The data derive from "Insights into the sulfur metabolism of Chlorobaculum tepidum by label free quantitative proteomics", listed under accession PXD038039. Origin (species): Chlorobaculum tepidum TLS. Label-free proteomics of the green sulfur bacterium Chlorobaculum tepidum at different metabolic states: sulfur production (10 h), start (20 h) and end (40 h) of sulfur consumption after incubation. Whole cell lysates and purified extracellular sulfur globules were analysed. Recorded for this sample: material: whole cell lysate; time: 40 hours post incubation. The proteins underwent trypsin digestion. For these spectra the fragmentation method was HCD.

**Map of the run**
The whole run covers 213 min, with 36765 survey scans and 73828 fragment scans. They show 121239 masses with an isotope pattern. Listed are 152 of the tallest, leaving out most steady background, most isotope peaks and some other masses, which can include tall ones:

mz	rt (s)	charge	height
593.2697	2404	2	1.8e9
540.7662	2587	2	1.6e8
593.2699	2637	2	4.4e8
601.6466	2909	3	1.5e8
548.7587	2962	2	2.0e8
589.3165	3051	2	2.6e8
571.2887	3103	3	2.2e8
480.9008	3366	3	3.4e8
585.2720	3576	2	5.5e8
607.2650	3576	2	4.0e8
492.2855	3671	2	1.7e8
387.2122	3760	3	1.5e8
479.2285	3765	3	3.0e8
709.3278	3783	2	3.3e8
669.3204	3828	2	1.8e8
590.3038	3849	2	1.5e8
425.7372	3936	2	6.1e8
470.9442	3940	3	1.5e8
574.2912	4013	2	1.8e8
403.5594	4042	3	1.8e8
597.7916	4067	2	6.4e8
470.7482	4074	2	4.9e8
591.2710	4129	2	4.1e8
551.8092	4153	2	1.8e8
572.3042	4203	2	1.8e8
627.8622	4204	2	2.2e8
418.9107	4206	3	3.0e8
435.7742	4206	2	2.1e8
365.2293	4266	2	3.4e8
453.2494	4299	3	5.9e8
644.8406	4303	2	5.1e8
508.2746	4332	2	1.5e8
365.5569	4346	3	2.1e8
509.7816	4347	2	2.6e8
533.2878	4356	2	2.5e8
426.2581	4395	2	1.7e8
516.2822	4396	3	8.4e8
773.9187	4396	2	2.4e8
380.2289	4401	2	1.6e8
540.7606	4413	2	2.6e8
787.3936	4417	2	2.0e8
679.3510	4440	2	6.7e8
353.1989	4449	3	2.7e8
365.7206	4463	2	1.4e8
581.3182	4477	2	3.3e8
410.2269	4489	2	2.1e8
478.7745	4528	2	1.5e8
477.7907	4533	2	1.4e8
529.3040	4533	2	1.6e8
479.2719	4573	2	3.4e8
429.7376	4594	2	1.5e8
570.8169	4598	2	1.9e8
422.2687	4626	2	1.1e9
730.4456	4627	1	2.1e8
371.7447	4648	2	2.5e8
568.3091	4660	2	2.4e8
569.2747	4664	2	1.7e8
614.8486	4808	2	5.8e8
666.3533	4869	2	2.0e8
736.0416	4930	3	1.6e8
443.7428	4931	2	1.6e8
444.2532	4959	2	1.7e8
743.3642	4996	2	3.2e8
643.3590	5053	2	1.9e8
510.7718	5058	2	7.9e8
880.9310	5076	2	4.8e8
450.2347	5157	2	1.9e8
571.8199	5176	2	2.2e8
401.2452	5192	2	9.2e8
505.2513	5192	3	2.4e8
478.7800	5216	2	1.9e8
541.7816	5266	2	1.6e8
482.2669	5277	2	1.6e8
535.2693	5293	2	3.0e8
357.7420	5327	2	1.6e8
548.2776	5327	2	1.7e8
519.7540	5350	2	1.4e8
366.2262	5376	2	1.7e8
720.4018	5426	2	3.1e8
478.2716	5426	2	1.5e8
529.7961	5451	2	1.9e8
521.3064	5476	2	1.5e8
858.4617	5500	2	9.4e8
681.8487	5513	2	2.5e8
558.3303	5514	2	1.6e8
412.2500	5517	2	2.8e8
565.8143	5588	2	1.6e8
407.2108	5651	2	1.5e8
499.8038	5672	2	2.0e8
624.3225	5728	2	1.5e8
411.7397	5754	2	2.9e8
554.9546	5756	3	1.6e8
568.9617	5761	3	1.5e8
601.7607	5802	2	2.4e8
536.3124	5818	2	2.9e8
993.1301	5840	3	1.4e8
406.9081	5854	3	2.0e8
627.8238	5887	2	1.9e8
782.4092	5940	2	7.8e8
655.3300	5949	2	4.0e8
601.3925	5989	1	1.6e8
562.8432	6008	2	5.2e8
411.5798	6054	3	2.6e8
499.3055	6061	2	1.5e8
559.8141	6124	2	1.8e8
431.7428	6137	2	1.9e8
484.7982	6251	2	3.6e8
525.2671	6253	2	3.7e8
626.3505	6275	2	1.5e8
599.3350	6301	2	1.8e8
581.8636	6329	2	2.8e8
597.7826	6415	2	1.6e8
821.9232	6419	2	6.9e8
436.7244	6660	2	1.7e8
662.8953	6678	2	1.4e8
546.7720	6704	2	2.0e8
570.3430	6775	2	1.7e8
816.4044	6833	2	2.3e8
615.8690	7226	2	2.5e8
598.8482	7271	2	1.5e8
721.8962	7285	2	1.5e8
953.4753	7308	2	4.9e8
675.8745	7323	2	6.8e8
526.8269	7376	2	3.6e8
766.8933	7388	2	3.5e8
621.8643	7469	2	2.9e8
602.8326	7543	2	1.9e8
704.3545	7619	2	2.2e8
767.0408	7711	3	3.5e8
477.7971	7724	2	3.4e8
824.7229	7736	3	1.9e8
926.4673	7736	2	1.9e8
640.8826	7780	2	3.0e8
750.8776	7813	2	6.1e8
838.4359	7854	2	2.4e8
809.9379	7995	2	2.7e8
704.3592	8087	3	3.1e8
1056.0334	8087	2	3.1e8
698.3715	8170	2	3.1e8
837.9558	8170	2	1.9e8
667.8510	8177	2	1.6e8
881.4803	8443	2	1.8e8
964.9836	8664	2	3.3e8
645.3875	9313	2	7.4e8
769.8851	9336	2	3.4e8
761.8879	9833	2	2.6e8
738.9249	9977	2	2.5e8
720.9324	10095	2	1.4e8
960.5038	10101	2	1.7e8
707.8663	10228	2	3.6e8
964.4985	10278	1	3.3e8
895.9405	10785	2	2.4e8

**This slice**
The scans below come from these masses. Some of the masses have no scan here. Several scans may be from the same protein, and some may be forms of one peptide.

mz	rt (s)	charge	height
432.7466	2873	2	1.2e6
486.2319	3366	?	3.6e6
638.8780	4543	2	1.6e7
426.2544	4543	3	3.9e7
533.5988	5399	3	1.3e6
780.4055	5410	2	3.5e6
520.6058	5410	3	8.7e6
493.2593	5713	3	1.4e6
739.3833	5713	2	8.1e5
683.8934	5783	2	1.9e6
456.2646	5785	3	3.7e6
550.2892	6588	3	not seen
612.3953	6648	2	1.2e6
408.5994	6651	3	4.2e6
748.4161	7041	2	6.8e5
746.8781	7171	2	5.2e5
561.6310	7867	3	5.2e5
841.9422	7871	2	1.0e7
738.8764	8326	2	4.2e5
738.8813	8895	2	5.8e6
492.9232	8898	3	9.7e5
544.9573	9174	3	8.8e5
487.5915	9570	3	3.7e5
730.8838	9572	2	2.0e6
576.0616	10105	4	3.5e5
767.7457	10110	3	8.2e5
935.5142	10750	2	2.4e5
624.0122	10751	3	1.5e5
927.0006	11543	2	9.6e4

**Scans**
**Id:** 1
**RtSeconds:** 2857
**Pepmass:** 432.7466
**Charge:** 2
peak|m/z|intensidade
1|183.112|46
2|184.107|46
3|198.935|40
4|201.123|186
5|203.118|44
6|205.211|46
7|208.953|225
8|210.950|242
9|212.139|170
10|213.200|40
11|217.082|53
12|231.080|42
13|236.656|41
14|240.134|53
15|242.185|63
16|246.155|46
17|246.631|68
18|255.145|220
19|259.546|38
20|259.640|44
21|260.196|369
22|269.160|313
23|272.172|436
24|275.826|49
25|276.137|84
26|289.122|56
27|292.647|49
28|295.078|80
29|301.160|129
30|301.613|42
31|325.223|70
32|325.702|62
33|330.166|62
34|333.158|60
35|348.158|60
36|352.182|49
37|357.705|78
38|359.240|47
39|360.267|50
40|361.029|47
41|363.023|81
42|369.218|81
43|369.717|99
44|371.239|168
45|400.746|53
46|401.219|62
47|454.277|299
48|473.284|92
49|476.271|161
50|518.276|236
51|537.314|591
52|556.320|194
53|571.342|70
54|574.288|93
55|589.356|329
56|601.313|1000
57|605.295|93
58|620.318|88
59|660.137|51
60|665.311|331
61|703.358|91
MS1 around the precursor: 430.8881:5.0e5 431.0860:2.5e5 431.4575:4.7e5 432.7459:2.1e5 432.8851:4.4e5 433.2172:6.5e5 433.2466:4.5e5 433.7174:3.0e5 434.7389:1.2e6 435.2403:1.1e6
ID: M(ox)KLSELK
Est. probability: 0.80
Runners-up: -
Protein: Ferrous iron transport protein A (feoA-1, Q8KBP2), if the peptide is right
Labelled peaks:
m/z 212.14: b2-64
m/z 242.19: y2-18
m/z 260.20: y2
m/z 276.14: b2
m/z 325.22: b3-64
m/z 400.75: p-64^2
m/z 476.27: y4
m/z 571.34: y5-18
m/z 589.36: y5
m/z 605.30: b5
Apparently also in the isolation window: SIM(ox)M(ox)VPR, 2+, precursor 433.22. Ions: b2 201.12, y2 272.17, b3 348.16, y3 371.24, y4 518.28, y5 665.31

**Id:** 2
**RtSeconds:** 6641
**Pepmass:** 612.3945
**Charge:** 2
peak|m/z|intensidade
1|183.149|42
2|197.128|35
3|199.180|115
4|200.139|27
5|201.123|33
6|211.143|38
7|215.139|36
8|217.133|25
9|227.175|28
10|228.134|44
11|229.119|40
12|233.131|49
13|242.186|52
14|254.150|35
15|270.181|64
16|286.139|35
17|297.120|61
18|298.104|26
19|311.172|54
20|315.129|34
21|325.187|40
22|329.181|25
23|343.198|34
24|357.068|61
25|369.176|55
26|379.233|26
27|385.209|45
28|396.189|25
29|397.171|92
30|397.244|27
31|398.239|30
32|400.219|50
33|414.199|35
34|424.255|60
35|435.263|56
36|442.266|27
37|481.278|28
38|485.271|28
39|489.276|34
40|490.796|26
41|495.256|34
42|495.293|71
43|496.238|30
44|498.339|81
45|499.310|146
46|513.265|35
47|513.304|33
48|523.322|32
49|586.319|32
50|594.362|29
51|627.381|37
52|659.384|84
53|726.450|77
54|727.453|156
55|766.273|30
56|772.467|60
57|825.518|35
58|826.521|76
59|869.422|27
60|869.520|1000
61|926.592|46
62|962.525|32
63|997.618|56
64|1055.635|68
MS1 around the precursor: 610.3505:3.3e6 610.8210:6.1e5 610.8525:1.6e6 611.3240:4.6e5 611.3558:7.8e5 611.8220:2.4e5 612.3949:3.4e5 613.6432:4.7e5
ID: LLKPLGINVTR
Est. probability: 0.99
Runners-up: -
Protein: Recombination protein RecR (recR, Q8KE84)
Labelled peaks:
m/z 183.15: PL-28 internal
m/z 199.18: a2
m/z 200.14: IN-28 internal
m/z 201.12: VT internal
m/z 211.14: PL internal
m/z 227.18: b2
m/z 228.13: IN internal
m/z 242.19: LK internal
m/z 398.24: LGIN internal
m/z 435.26: y8^2
m/z 489.28: y4
m/z 490.80: y9-17^2
m/z 495.29: PLGIN internal
m/z 499.31: y9^2
m/z 594.36: PLGINV internal
m/z 659.38: y6
m/z 772.47: y7
m/z 869.52: y8
m/z 997.62: y9

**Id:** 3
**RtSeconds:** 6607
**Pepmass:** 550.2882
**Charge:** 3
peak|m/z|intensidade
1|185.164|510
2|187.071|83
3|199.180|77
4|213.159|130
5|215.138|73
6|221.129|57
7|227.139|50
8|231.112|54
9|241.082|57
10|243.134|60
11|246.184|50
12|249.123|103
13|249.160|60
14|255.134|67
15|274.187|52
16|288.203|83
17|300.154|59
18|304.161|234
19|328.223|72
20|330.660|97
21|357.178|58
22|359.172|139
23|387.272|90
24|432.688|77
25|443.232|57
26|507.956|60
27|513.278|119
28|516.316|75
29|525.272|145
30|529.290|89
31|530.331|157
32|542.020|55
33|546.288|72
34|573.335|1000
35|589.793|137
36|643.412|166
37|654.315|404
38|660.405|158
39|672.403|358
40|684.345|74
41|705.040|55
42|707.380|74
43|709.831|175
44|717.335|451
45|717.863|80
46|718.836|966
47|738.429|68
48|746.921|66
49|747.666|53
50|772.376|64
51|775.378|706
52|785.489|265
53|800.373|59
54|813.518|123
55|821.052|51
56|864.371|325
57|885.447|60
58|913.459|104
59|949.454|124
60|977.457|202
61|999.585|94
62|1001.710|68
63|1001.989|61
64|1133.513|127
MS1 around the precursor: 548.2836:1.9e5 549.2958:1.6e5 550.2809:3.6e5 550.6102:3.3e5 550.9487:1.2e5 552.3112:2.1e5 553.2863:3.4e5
ID: RLNEM(ox)GM(ox)LVGEIVR
Est. probability: 0.99
Runners-up: -
Protein: Ferrous iron transport protein A (feoA-1, Q8KBP2)
Labelled peaks:
m/z 274.19: y2
m/z 300.15: GEI internal
m/z 330.66: b5^2
m/z 357.18: LNE internal
m/z 359.17: b6^2
m/z 387.27: y3
m/z 432.69: b7^2
m/z 513.28: b4
m/z 516.32: y4
m/z 573.34: y5
m/z 672.40: y6
m/z 717.34: b6
m/z 785.49: y7
m/z 800.37: b7-64
m/z 864.37: b7
m/z 913.46: b8-64
m/z 949.45: a8
m/z 977.46: b8

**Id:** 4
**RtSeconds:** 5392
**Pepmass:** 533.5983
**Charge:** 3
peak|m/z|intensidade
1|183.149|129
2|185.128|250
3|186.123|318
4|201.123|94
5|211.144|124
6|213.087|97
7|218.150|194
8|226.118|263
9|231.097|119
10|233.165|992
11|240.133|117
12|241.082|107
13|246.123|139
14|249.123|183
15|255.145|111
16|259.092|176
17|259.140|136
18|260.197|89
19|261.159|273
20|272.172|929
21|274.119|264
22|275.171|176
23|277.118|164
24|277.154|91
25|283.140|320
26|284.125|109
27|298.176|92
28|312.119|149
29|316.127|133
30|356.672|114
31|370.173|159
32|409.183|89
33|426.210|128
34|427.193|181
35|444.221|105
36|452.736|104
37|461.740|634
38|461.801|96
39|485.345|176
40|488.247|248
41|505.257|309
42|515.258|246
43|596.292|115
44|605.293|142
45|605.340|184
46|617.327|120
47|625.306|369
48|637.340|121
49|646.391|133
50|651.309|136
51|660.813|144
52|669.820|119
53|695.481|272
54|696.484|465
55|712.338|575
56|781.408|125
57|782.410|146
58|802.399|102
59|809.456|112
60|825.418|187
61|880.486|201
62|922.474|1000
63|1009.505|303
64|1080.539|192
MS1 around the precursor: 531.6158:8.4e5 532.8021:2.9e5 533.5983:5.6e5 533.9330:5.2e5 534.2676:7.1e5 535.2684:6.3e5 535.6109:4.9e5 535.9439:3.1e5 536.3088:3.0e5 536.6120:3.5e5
ID: LFEEASPLSHSEPR
Est. probability: 0.99
Runners-up: -
Protein: DsrN protein (dsrN, Q8KAB5)
Labelled peaks:
m/z 183.15: PL-28 internal
m/z 201.12: LS internal
m/z 211.14: PL internal
m/z 231.10: EE-28 internal
m/z 233.17: a2
m/z 241.08: EE-18 internal
m/z 249.12: FE-28 internal
m/z 255.15: y2-17
m/z 259.09: EE internal
m/z 261.16: b2
m/z 272.17: y2
m/z 277.12: FE internal
m/z 298.18: SPL internal
m/z 356.67: y6^2
m/z 452.74: y8-18^2
m/z 461.74: y8^2
m/z 488.25: y4
m/z 505.26: y9^2
m/z 596.29: y11-18^2
m/z 605.29: y11^2
m/z 625.31: y5
m/z 651.31: PLSHSE internal
m/z 660.81: y12-18^2
m/z 669.82: y12^2
m/z 712.34: y6
m/z 825.42: y7
m/z 922.47: y8
m/z 1009.51: y9
m/z 1080.54: y10

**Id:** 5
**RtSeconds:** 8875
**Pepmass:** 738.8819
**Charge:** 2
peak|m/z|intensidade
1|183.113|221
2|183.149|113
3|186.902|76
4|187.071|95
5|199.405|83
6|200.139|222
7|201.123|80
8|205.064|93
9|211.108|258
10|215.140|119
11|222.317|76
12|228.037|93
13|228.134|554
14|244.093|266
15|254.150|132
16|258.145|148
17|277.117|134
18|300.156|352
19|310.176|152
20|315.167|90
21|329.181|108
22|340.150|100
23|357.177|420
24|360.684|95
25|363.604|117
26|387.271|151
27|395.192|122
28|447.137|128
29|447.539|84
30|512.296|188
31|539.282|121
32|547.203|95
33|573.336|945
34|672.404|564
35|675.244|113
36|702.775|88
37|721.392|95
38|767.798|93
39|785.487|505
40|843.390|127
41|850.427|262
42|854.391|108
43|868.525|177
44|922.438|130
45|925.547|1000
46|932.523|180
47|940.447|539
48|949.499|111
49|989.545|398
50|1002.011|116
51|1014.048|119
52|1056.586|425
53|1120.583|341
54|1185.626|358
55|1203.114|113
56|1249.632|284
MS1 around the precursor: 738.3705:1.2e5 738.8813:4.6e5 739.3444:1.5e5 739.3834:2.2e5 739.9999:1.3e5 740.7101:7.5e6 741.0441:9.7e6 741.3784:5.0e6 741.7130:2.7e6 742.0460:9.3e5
Against scan 3, the neutral mass is about 172.09 Da lighter. Shared peaks include scan 3's y3, y5, y6 and y7.
ID: LNEMGM(ox)LVGEIVR
Est. probability: 0.99
Runners-up: -
Protein: Ferrous iron transport protein A (feoA-1, Q8KBP2)
Labelled peaks:
m/z 187.07: GE internal
m/z 200.14: a2
m/z 205.06: GM(ox) internal
m/z 211.11: b2-17
m/z 228.13: b2
m/z 244.09: NE internal
m/z 300.16: GEI internal
m/z 329.18: a3
m/z 340.15: b3-17
m/z 357.18: b3
m/z 387.27: y3
m/z 573.34: y5
m/z 672.40: y6
m/z 675.24: b6-17
m/z 785.49: y7
m/z 868.53: y8-64
m/z 925.55: y9-64
m/z 932.52: y8
m/z 989.55: y9
m/z 1056.59: y10-64
m/z 1120.58: y10
m/z 1185.63: y11-64
m/z 1249.63: y11

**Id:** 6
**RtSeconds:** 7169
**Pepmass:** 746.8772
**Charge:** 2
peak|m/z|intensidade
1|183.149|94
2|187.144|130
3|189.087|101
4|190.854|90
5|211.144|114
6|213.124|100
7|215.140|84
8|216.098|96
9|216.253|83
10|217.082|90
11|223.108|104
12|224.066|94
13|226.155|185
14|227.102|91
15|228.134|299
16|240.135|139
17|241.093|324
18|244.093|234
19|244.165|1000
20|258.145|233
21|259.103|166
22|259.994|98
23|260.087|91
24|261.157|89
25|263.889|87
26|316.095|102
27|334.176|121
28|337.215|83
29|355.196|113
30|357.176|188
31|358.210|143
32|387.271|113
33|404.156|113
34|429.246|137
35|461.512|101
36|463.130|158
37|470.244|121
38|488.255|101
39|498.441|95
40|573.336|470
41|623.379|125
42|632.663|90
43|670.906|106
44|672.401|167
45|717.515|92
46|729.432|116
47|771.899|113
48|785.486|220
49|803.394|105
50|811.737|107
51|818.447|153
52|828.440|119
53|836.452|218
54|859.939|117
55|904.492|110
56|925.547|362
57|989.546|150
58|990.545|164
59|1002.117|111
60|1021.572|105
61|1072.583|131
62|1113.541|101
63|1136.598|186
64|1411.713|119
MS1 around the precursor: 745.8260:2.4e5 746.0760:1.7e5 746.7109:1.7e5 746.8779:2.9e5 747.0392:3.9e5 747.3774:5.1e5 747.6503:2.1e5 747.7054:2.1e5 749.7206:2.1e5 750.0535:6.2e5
Compared with scan 5, this peptide measures about 15.99 Da heavier. Recurring here: that scan's b2, b3, y3, y5, y6, y7 and y9.
ID: LNEM(ox)GM(ox)LVGEIVR
Est. probability: 0.99
Runners-up: -
Protein: Ferrous iron transport protein A (feoA-1, Q8KBP2)
Labelled peaks:
m/z 228.13: b2
m/z 357.18: b3
m/z 387.27: y3
m/z 573.34: y5
m/z 672.40: y6
m/z 785.49: y7
m/z 925.55: y9-64
m/z 989.55: y9
m/z 990.55: y9 M+1
m/z 1072.58: y10-64

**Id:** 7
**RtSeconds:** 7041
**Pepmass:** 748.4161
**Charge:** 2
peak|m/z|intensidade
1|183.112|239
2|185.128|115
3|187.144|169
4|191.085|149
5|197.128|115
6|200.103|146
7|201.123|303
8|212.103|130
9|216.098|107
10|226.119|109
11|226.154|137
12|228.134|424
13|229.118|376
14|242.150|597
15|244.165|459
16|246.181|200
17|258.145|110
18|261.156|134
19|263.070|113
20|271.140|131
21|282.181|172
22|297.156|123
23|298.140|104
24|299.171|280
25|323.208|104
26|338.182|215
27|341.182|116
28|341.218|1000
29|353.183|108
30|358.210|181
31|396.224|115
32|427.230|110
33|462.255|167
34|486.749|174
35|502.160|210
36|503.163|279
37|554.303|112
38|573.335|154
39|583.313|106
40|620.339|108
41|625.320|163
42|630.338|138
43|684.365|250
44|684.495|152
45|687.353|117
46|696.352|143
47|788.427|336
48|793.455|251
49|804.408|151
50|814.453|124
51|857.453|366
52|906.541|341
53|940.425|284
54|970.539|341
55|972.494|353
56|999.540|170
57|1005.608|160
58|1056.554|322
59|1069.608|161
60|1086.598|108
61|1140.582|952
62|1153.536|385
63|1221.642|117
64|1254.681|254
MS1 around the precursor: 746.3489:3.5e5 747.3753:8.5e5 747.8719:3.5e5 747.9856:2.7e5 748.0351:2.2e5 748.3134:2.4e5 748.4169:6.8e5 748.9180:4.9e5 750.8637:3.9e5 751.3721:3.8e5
ID: GVAAQVLGLQAM(ox)PPK
Est. probability: 0.99
Runners-up: -
Protein: DsrN protein (dsrN, Q8KAB5)
Labelled peaks:
m/z 226.15: y2-18
m/z 228.13: b3
m/z 242.15: VAA internal
m/z 244.17: y2
m/z 271.14: AAQ internal
m/z 299.17: b4
m/z 323.21: y3-18
m/z 341.22: y3
m/z 427.23: b5
m/z 687.35: y6
m/z 793.46: y8-64
m/z 857.45: y8
m/z 906.54: y9-64
m/z 970.54: y9
m/z 1005.61: y10-64
m/z 1069.61: y10
Apparently also in the isolation window: LDLGGVEDAYSEVK, 2+, precursor 747.87. Ions: b2 229.12, y2 246.18, y4 462.26, y5 625.32, y6 696.35, y8 940.43, y11 1153.54

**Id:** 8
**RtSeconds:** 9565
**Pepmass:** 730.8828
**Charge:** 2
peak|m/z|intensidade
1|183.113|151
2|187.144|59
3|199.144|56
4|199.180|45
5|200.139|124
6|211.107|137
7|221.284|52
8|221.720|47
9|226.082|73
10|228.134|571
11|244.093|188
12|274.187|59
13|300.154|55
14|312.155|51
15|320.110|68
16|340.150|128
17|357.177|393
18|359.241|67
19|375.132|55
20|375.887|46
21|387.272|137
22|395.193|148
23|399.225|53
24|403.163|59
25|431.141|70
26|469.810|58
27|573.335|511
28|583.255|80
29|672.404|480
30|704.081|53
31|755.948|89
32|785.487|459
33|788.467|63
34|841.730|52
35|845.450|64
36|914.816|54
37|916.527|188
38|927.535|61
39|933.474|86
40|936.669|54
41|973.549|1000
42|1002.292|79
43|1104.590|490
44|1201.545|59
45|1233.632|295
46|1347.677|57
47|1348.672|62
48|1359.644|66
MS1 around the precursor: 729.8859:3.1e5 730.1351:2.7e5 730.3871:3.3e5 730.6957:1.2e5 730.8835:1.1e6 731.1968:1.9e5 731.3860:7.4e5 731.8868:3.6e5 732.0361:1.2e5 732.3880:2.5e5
Compared with scan 5, this peptide measures about 16.00 Da lighter. Recurring here: scan 5's b2, b3, y3, y5, y6 and y7. Shifted by that mass: that scan's y8 to 916.53, y9 to 973.55, y10 to 1104.59, y11 to 1233.63.
ID: LNEMGMLVGEIVR
Est. probability: 0.99
Runners-up: -
Protein: Ferrous iron transport protein A (feoA-1, Q8KBP2)
Labelled peaks:
m/z 200.14: a2
m/z 211.11: b2-17
m/z 226.08: NE-18 internal
m/z 228.13: b2
m/z 244.09: NE internal
m/z 274.19: y2
m/z 300.15: GEI internal
m/z 320.11: MGM internal
m/z 340.15: b3-17
m/z 357.18: b3
m/z 375.13: NEM internal
m/z 387.27: y3
m/z 399.23: LVGE internal
m/z 573.34: y5
m/z 672.40: y6
m/z 785.49: y7
m/z 916.53: y8
m/z 973.55: y9
m/z 1104.59: y10
m/z 1233.63: y11
m/z 1347.68: y12
m/z 1348.67: y12 M+1

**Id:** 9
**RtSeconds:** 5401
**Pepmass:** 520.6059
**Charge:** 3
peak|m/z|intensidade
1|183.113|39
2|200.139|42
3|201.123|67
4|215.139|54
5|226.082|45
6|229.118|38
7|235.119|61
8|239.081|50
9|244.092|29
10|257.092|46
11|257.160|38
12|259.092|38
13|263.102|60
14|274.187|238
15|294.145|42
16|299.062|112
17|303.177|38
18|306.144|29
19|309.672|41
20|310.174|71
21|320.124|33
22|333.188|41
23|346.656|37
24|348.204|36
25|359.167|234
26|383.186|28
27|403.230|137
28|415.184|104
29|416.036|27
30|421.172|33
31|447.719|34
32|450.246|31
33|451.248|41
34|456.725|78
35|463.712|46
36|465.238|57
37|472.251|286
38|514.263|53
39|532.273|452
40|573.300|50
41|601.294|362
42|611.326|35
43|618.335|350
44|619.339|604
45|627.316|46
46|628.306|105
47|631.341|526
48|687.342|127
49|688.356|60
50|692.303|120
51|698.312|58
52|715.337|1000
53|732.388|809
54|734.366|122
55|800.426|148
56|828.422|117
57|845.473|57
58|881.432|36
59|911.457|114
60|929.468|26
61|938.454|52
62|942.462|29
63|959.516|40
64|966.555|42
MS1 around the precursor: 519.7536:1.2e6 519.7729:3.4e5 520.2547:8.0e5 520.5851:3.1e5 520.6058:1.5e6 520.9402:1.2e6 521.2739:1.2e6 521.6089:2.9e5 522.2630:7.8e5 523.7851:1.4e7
ID: RSDIENITVEEVR
Est. probability: 0.99
Runners-up: -
Protein: Ferrous iron transport protein A (feoA-1, Q8KBP2)
Labelled peaks:
m/z 183.11: TV-18 internal
m/z 201.12: TV internal
m/z 215.14: IT internal
m/z 226.08: EN-18 internal
m/z 229.12: DI internal
m/z 244.09: EN internal
m/z 257.16: y2-17
m/z 259.09: EE internal
m/z 274.19: y2
m/z 359.17: b3
m/z 403.23: y3
m/z 456.73: b8-17^2
m/z 465.24: b8^2
m/z 472.25: b4
m/z 514.26: y4-18
m/z 532.27: y4
m/z 573.30: a5
m/z 601.29: b5
m/z 631.34: y5
m/z 687.34: a6
m/z 698.31: b6-17
m/z 715.34: b6
m/z 732.39: y6
m/z 800.43: a7
m/z 828.42: b7
m/z 845.47: y7
m/z 911.46: b8-18
m/z 929.47: b8
m/z 959.52: y8

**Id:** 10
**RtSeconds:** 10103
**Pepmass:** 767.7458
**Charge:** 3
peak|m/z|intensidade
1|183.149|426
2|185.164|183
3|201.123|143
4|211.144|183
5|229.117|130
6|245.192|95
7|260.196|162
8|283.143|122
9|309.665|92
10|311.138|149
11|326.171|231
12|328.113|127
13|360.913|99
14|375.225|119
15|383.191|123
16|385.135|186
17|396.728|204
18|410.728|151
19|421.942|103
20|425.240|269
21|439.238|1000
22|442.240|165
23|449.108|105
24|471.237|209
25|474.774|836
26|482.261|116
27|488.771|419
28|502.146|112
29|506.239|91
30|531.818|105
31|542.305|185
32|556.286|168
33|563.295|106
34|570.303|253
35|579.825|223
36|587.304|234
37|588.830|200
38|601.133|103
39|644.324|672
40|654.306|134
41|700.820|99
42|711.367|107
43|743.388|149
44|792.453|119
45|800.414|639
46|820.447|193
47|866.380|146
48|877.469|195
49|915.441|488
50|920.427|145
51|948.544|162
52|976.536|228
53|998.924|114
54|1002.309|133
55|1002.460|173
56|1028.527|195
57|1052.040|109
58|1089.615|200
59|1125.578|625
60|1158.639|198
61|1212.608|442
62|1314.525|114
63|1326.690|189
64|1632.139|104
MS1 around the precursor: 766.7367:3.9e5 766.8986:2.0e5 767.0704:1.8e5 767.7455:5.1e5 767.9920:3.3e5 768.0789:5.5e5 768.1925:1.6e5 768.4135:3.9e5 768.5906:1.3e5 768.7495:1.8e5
ID: GLYHVLHGVISPLDGVGPDDIK
Est. probability: 0.99
Runners-up: -
Protein: Recombination protein RecR (recR, Q8KE84)
Labelled peaks:
m/z 183.15: PL-28 internal
m/z 201.12: IS internal
m/z 211.14: PL internal
m/z 229.12: LD internal
m/z 260.20: y2
m/z 326.17: PLD internal
m/z 328.11: PDD internal
m/z 375.23: y3
m/z 383.19: PLDG internal
m/z 385.14: GPDD internal
m/z 410.73: b7^2
m/z 439.24: b8^2
m/z 471.24: b4
m/z 482.26: PLDGV internal
m/z 488.77: b9^2
m/z 542.31: a5
m/z 563.30: y11^2
m/z 570.30: b5
m/z 579.83: b11-18^2
m/z 587.30: y5
m/z 588.83: b11^2
m/z 644.32: y6
m/z 743.39: y7
m/z 792.45: a7
m/z 800.41: y8
m/z 820.45: b7
m/z 877.47: b8
m/z 915.44: y9
m/z 948.54: a9
m/z 976.54: b9
m/z 1028.53: y10
m/z 1089.62: b10
m/z 1125.58: y11
m/z 1158.64: b11-18
m/z 1212.61: y12

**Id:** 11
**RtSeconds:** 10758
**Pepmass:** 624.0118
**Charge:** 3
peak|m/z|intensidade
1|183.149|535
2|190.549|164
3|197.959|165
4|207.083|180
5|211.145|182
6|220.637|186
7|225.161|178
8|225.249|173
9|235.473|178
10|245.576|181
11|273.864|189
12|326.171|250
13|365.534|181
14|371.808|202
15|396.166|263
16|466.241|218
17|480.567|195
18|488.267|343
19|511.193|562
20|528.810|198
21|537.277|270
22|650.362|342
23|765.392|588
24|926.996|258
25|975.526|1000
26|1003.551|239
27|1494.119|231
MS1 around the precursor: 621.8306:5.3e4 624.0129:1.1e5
ID: QWPLASVLPIDIAYQR
Est. probability: 0.90
Runners-up: -
Protein: DsrN protein (dsrN, Q8KAB5)
Labelled peaks:
m/z 326.17: PID internal
m/z 466.24: y3
m/z 488.27: y8^2
m/z 537.28: y4
m/z 650.36: y5
m/z 765.39: y6
m/z 975.53: y8

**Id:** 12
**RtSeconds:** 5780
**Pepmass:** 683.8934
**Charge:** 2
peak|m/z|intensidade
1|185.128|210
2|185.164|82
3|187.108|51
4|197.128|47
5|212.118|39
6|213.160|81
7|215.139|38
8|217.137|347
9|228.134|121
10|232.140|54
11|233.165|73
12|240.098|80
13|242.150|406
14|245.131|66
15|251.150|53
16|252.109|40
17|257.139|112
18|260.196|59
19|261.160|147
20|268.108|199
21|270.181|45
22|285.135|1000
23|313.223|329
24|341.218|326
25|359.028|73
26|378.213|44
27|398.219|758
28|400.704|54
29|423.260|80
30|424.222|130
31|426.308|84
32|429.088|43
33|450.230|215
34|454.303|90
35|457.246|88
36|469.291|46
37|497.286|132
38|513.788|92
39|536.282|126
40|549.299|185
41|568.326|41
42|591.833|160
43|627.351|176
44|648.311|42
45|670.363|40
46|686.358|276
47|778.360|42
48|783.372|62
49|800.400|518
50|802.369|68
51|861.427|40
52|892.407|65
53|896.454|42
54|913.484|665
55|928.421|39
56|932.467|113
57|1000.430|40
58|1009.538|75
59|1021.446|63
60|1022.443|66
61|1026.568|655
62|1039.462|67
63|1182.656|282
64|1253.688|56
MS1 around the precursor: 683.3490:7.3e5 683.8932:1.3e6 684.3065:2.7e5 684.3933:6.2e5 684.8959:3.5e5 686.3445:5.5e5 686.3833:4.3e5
ID: IAGVILNHVTSSR
Est. probability: 0.99
Runners-up: -
Protein: DsrN protein (dsrN, Q8KAB5)
Labelled peaks:
m/z 185.13: b2
m/z 185.16: VI-28 internal
m/z 213.16: VI internal
m/z 228.13: LN internal
m/z 242.15: b3
m/z 252.11: NH internal
m/z 270.18: GVI internal
m/z 313.22: a4
m/z 341.22: b4
m/z 400.70: y7^2
m/z 426.31: a5
m/z 450.23: y4
m/z 454.30: b5
m/z 457.25: y8^2
m/z 513.79: y9^2
m/z 549.30: y5
m/z 591.83: y11^2
m/z 627.35: y12^2
m/z 686.36: y6
m/z 783.37: y7-17
m/z 800.40: y7
m/z 896.45: y8-17
m/z 913.48: y8
m/z 1009.54: y9-17
m/z 1026.57: y9
m/z 1182.66: y11
m/z 1253.69: y12

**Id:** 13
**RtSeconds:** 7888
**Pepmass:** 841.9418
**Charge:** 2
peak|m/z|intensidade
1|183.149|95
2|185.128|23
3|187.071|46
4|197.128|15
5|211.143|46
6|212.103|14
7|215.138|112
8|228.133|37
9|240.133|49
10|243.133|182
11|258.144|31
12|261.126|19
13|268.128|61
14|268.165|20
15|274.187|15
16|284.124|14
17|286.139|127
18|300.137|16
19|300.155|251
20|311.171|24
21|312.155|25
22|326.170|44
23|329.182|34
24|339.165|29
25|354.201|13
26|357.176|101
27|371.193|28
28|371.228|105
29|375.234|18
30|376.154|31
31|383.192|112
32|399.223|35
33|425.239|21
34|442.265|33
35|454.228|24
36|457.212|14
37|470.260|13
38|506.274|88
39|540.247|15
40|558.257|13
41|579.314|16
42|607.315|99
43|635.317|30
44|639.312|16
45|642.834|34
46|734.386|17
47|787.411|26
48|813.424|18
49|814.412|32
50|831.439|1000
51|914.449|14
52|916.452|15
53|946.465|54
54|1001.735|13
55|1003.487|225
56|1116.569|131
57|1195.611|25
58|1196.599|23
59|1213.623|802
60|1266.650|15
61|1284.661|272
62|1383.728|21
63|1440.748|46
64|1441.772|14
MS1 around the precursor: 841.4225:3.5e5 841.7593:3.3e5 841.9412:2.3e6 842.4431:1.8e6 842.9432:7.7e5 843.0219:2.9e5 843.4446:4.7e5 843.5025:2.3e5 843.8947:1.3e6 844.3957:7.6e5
ID: IEGVAPLGDPVEMTVR
Est. probability: 0.99
Runners-up: -
Protein: Ferrous iron transport protein A (feoA-1, Q8KBP2)
Labelled peaks:
m/z 183.15: PL-28 internal
m/z 187.07: EG internal
m/z 197.13: PV internal
m/z 211.14: PL internal
m/z 215.14: a2
m/z 228.13: GVA internal
m/z 243.13: b2
m/z 268.13: EGV-18 internal
m/z 268.17: VAP internal
m/z 274.19: y2
m/z 286.14: EGV internal
m/z 300.16: b3
m/z 312.16: DPV internal
m/z 326.17: PVE internal
m/z 357.18: EGVA internal
m/z 371.23: a4
m/z 375.23: y3
m/z 383.19: PLGD internal
m/z 399.22: b4
m/z 442.27: a5
m/z 457.21: PVEM internal
m/z 470.26: b5
m/z 506.27: y4
m/z 558.26: PVEMT internal
m/z 579.31: PLGDPV internal
m/z 607.32: y11^2
m/z 635.32: y5
m/z 642.83: y12^2
m/z 734.39: y6
m/z 813.42: y7-18
m/z 814.41: y7-17
m/z 831.44: y7
m/z 946.47: y8
m/z 1003.49: y9
m/z 1116.57: y10
m/z 1195.61: y11-18
m/z 1196.60: y11-17
m/z 1213.62: y11
m/z 1266.65: y12-18
m/z 1284.66: y12
m/z 1383.73: y13
m/z 1440.75: y14

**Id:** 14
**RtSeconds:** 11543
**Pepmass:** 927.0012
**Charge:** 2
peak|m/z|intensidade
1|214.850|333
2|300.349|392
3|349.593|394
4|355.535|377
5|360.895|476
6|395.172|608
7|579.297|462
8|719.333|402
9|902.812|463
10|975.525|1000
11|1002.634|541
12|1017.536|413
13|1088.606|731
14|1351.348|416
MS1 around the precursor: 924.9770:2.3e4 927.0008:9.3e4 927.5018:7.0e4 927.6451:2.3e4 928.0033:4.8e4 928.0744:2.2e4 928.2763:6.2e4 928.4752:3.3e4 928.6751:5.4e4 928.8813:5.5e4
ID: (pyro)-QWPLASVLPIDIAYQR
Est. probability: 0.90
Runners-up: -
Protein: DsrN protein (dsrN, Q8KAB5)
Labelled peaks:
m/z 395.17: b3
m/z 579.30: b5
m/z 975.53: b9
m/z 1088.61: b10

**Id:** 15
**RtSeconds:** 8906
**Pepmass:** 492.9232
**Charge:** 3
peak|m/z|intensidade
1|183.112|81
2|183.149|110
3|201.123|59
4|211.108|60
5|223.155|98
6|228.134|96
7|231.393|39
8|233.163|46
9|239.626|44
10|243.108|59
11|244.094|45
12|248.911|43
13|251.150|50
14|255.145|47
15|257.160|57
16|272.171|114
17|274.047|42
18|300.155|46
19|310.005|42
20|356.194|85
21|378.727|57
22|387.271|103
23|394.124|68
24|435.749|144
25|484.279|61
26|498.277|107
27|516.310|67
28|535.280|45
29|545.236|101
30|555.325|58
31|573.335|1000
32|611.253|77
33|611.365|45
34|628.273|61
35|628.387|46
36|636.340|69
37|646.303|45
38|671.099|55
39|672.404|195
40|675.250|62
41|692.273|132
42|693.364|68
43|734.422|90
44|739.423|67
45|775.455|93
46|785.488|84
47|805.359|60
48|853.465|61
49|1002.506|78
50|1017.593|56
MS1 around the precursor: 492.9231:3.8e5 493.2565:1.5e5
Same neutral mass as scan 5, at another charge. Shared peaks include scan 5's b2, y3, y5, y6 and y7.
ID: LNEMGM(ox)LVGEIVR
Est. probability: 0.80
Runners-up: LNEM(ox)GMLVGEIVR (prob. 0.20)
Same sequence; the site is what is uncertain.
Protein: Ferrous iron transport protein A (feoA-1, Q8KBP2)
Labelled peaks (first sequence):
m/z 211.11: b2-17
m/z 228.13: b2
m/z 244.09: NE internal
m/z 257.16: y2-17
m/z 300.16: GEI internal
m/z 387.27: y3
m/z 516.31: y4
m/z 545.24: b5
m/z 555.33: y5-18
m/z 573.34: y5
m/z 628.27: b6-64
m/z 672.40: y6
m/z 675.25: b6-17
m/z 692.27: b6
m/z 785.49: y7
m/z 805.36: b7

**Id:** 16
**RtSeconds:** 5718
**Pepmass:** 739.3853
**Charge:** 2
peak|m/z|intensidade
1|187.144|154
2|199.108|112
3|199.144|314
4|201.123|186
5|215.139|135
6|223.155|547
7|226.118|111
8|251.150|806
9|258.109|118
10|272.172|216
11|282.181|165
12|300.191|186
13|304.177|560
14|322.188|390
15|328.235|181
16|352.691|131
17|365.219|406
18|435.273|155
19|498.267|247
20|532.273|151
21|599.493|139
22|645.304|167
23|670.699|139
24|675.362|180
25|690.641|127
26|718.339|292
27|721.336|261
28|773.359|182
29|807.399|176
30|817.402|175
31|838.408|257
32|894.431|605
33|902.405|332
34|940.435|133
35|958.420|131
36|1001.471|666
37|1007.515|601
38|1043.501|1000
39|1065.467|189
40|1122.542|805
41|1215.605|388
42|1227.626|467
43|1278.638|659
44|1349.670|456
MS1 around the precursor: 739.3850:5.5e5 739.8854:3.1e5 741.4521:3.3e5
ID: HLALPEVGEAGQEK
Est. probability: 0.90
Runners-up: -
Protein: Molybdopterin-synthase adenylyltransferase (thiF, Q8KEJ3)
Labelled peaks:
m/z 223.16: a2
m/z 251.15: b2
m/z 258.11: GEA internal
m/z 282.18: ALP internal
m/z 304.18: b3-18
m/z 322.19: b3
m/z 435.27: b4
m/z 532.27: y5
m/z 718.34: y7
m/z 817.40: y8
m/z 1043.50: y10
m/z 1227.63: y12

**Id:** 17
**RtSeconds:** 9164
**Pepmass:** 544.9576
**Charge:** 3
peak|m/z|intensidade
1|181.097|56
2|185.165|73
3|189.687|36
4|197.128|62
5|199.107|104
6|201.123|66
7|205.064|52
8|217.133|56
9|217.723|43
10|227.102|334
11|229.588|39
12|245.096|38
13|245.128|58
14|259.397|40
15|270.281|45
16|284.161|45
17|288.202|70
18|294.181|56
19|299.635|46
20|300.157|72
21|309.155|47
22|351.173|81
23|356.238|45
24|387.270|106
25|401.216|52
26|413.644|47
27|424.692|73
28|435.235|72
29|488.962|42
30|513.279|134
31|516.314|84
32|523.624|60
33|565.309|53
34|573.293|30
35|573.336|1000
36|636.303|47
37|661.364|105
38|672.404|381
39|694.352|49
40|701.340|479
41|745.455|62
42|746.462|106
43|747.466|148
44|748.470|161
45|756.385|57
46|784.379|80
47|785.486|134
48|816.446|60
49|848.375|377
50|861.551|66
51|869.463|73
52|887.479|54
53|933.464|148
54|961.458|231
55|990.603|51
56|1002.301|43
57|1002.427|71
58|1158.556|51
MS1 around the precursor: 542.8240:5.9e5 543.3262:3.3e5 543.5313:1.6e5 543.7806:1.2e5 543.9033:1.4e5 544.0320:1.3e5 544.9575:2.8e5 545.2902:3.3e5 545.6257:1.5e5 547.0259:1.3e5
Relative to scan 3, the neutral mass is about 15.99 Da lighter. Shared peaks include that scan's b4, y3, y4, y5, y6 and y7. Shifted by that mass, divided by the ion's charge: that scan's b6 to 701.34, b6^2 to 351.17, b7 to 848.38, b7^2 to 424.69, b8 to 961.46.
ID: RLNEMGM(ox)LVGEIVR
Est. probability: 0.98
Runners-up: -
Protein: Ferrous iron transport protein A (feoA-1, Q8KBP2)
Labelled peaks:
m/z 205.06: GM(ox) internal
m/z 300.16: GEI internal
m/z 351.17: b6^2
m/z 356.24: a3
m/z 387.27: y3
m/z 424.69: b7^2
m/z 513.28: b4
m/z 516.31: y4
m/z 523.62: p-64^3
m/z 573.34: y5
m/z 672.40: y6
m/z 701.34: b6
m/z 784.38: b7-64
m/z 785.49: y7
m/z 848.38: b7
m/z 933.46: a8
m/z 961.46: b8

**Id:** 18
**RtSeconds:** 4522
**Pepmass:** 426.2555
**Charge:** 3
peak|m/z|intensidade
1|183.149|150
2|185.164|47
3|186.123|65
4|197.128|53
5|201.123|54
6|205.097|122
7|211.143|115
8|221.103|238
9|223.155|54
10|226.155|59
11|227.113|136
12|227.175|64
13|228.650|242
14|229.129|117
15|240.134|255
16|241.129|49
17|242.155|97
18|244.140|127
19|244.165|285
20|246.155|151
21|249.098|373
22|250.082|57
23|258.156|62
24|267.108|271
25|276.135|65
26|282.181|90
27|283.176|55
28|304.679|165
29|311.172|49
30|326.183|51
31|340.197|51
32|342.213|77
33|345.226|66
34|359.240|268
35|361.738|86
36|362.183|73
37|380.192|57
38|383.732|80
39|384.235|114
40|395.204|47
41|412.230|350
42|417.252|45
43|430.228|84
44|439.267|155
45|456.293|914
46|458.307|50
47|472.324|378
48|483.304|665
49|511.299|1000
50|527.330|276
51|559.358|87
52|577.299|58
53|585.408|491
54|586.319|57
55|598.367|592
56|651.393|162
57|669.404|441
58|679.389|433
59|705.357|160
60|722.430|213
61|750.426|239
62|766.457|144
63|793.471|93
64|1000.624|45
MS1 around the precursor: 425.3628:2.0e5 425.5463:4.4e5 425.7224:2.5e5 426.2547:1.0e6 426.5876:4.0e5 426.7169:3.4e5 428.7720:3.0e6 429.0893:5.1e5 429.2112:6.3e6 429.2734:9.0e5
ID: SRPAVPAAAPLAR
Est. probability: 0.90
Runners-up: -
Protein: Carboxyl-terminal protease (prc, Q8KDJ6)
Labelled peaks:
m/z 183.15: PL-28 internal
m/z 197.13: VP internal
m/z 211.14: PL internal
m/z 227.11: b2-17
m/z 228.65: y4^2
m/z 229.13: y2-17
m/z 240.13: PAA internal
m/z 244.14: b2
m/z 246.16: y2
m/z 282.18: APL internal
m/z 304.68: b6^2
m/z 311.17: PAAA internal
m/z 340.20: b7^2
m/z 342.21: y3-17
m/z 359.24: y3
m/z 383.73: y8^2
m/z 384.24: a4
m/z 395.20: b4-17
m/z 412.23: b4
m/z 439.27: y4-17
m/z 456.29: y4
m/z 483.30: a5
m/z 511.30: b5
m/z 527.33: y5
m/z 598.37: y6
m/z 651.39: a7
m/z 669.40: y7
m/z 679.39: b7
m/z 722.43: a8
m/z 750.43: b8
m/z 766.46: y8

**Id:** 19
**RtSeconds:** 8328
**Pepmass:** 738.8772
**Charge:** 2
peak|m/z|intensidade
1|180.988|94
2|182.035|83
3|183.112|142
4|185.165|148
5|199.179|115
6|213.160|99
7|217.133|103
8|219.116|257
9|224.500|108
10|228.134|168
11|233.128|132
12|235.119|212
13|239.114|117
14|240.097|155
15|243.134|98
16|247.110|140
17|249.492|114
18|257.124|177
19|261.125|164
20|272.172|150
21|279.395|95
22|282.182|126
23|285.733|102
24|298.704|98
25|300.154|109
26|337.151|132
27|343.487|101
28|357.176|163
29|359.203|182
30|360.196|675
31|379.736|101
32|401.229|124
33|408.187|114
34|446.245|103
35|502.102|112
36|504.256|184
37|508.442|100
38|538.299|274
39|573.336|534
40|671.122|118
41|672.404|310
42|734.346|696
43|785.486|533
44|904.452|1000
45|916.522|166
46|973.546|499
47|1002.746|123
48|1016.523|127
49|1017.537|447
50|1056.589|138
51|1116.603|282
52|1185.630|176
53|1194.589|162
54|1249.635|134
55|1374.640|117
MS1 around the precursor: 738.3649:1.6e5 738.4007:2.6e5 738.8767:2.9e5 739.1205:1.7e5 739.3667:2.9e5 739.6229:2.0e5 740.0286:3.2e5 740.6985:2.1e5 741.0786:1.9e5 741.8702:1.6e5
The same precursor as scan 5, but 9 min earlier. A modification may sit on another residue here, which would move the fragments between the two sites. Shared peaks include scan 5's b2, b3, y5, y6, y7 and y11.
ID: LNEM(ox)GMLVGEIVR
Est. probability: 0.90
Runners-up: -
Protein: Ferrous iron transport protein A (feoA-1, Q8KBP2)
Labelled peaks:
m/z 228.13: b2
m/z 300.15: GEI internal
m/z 357.18: b3
m/z 573.34: y5
m/z 672.40: y6
m/z 785.49: y7
m/z 916.52: y8
m/z 973.55: y9
m/z 1056.59: y10-64
m/z 1185.63: y11-64
m/z 1249.64: y11

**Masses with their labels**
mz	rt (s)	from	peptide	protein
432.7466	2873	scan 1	M(ox)KLSELK (uncertain)	feoA-1, if the peptide is right
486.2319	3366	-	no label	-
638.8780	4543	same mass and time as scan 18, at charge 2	SRPAVPAAAPLAR	prc
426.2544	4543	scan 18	SRPAVPAAAPLAR	prc
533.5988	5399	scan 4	LFEEASPLSHSEPR	dsrN
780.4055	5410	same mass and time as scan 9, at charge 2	RSDIENITVEEVR	feoA-1
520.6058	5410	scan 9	RSDIENITVEEVR	feoA-1
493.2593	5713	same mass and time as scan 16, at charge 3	HLALPEVGEAGQEK	thiF
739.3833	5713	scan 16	HLALPEVGEAGQEK	thiF
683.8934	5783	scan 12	IAGVILNHVTSSR	dsrN
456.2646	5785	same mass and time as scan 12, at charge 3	IAGVILNHVTSSR	dsrN
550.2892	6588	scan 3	RLNEM(ox)GM(ox)LVGEIVR	feoA-1
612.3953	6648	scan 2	LLKPLGINVTR	recR
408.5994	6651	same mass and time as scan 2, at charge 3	LLKPLGINVTR	recR
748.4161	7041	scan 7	GVAAQVLGLQAM(ox)PPK	dsrN
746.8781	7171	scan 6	LNEM(ox)GM(ox)LVGEIVR	feoA-1
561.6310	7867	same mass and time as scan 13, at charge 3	IEGVAPLGDPVEMTVR	feoA-1
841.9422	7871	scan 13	IEGVAPLGDPVEMTVR	feoA-1
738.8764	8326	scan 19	LNEM(ox)GMLVGEIVR	feoA-1
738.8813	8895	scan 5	LNEMGM(ox)LVGEIVR	feoA-1
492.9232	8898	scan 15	LNEMGM(ox)LVGEIVR (site uncertain)	feoA-1
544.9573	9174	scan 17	RLNEMGM(ox)LVGEIVR	feoA-1
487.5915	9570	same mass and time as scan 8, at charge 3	LNEMGMLVGEIVR	feoA-1
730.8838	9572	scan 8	LNEMGMLVGEIVR	feoA-1
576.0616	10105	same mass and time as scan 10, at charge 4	GLYHVLHGVISPLDGVGPDDIK	recR
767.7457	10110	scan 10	GLYHVLHGVISPLDGVGPDDIK	recR
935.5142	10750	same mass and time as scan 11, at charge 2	QWPLASVLPIDIAYQR	dsrN
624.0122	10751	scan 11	QWPLASVLPIDIAYQR	dsrN
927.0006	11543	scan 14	(pyro)-QWPLASVLPIDIAYQR	dsrN

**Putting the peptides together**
- Scans 2 and 10: 2 peptides of Recombination protein RecR (recR, Q8KE84). These scans cover residues 105-126 and 165-175 of its 204 residues.
- Scans 3, 5, 6, 8, 9, 13, 15, 17 and 19: 4 peptides of Ferrous iron transport protein A (feoA-1, Q8KBP2). These scans cover residues 26-55 and 63-75 of its 75 residues. Scan 1 may belong here too.
- Scans 4, 7, 11, 12 and 14: 4 peptides of DsrN protein (dsrN, Q8KAB5). These scans cover residues 124-138, 141-153, 221-234 and 344-359 of its 460 residues.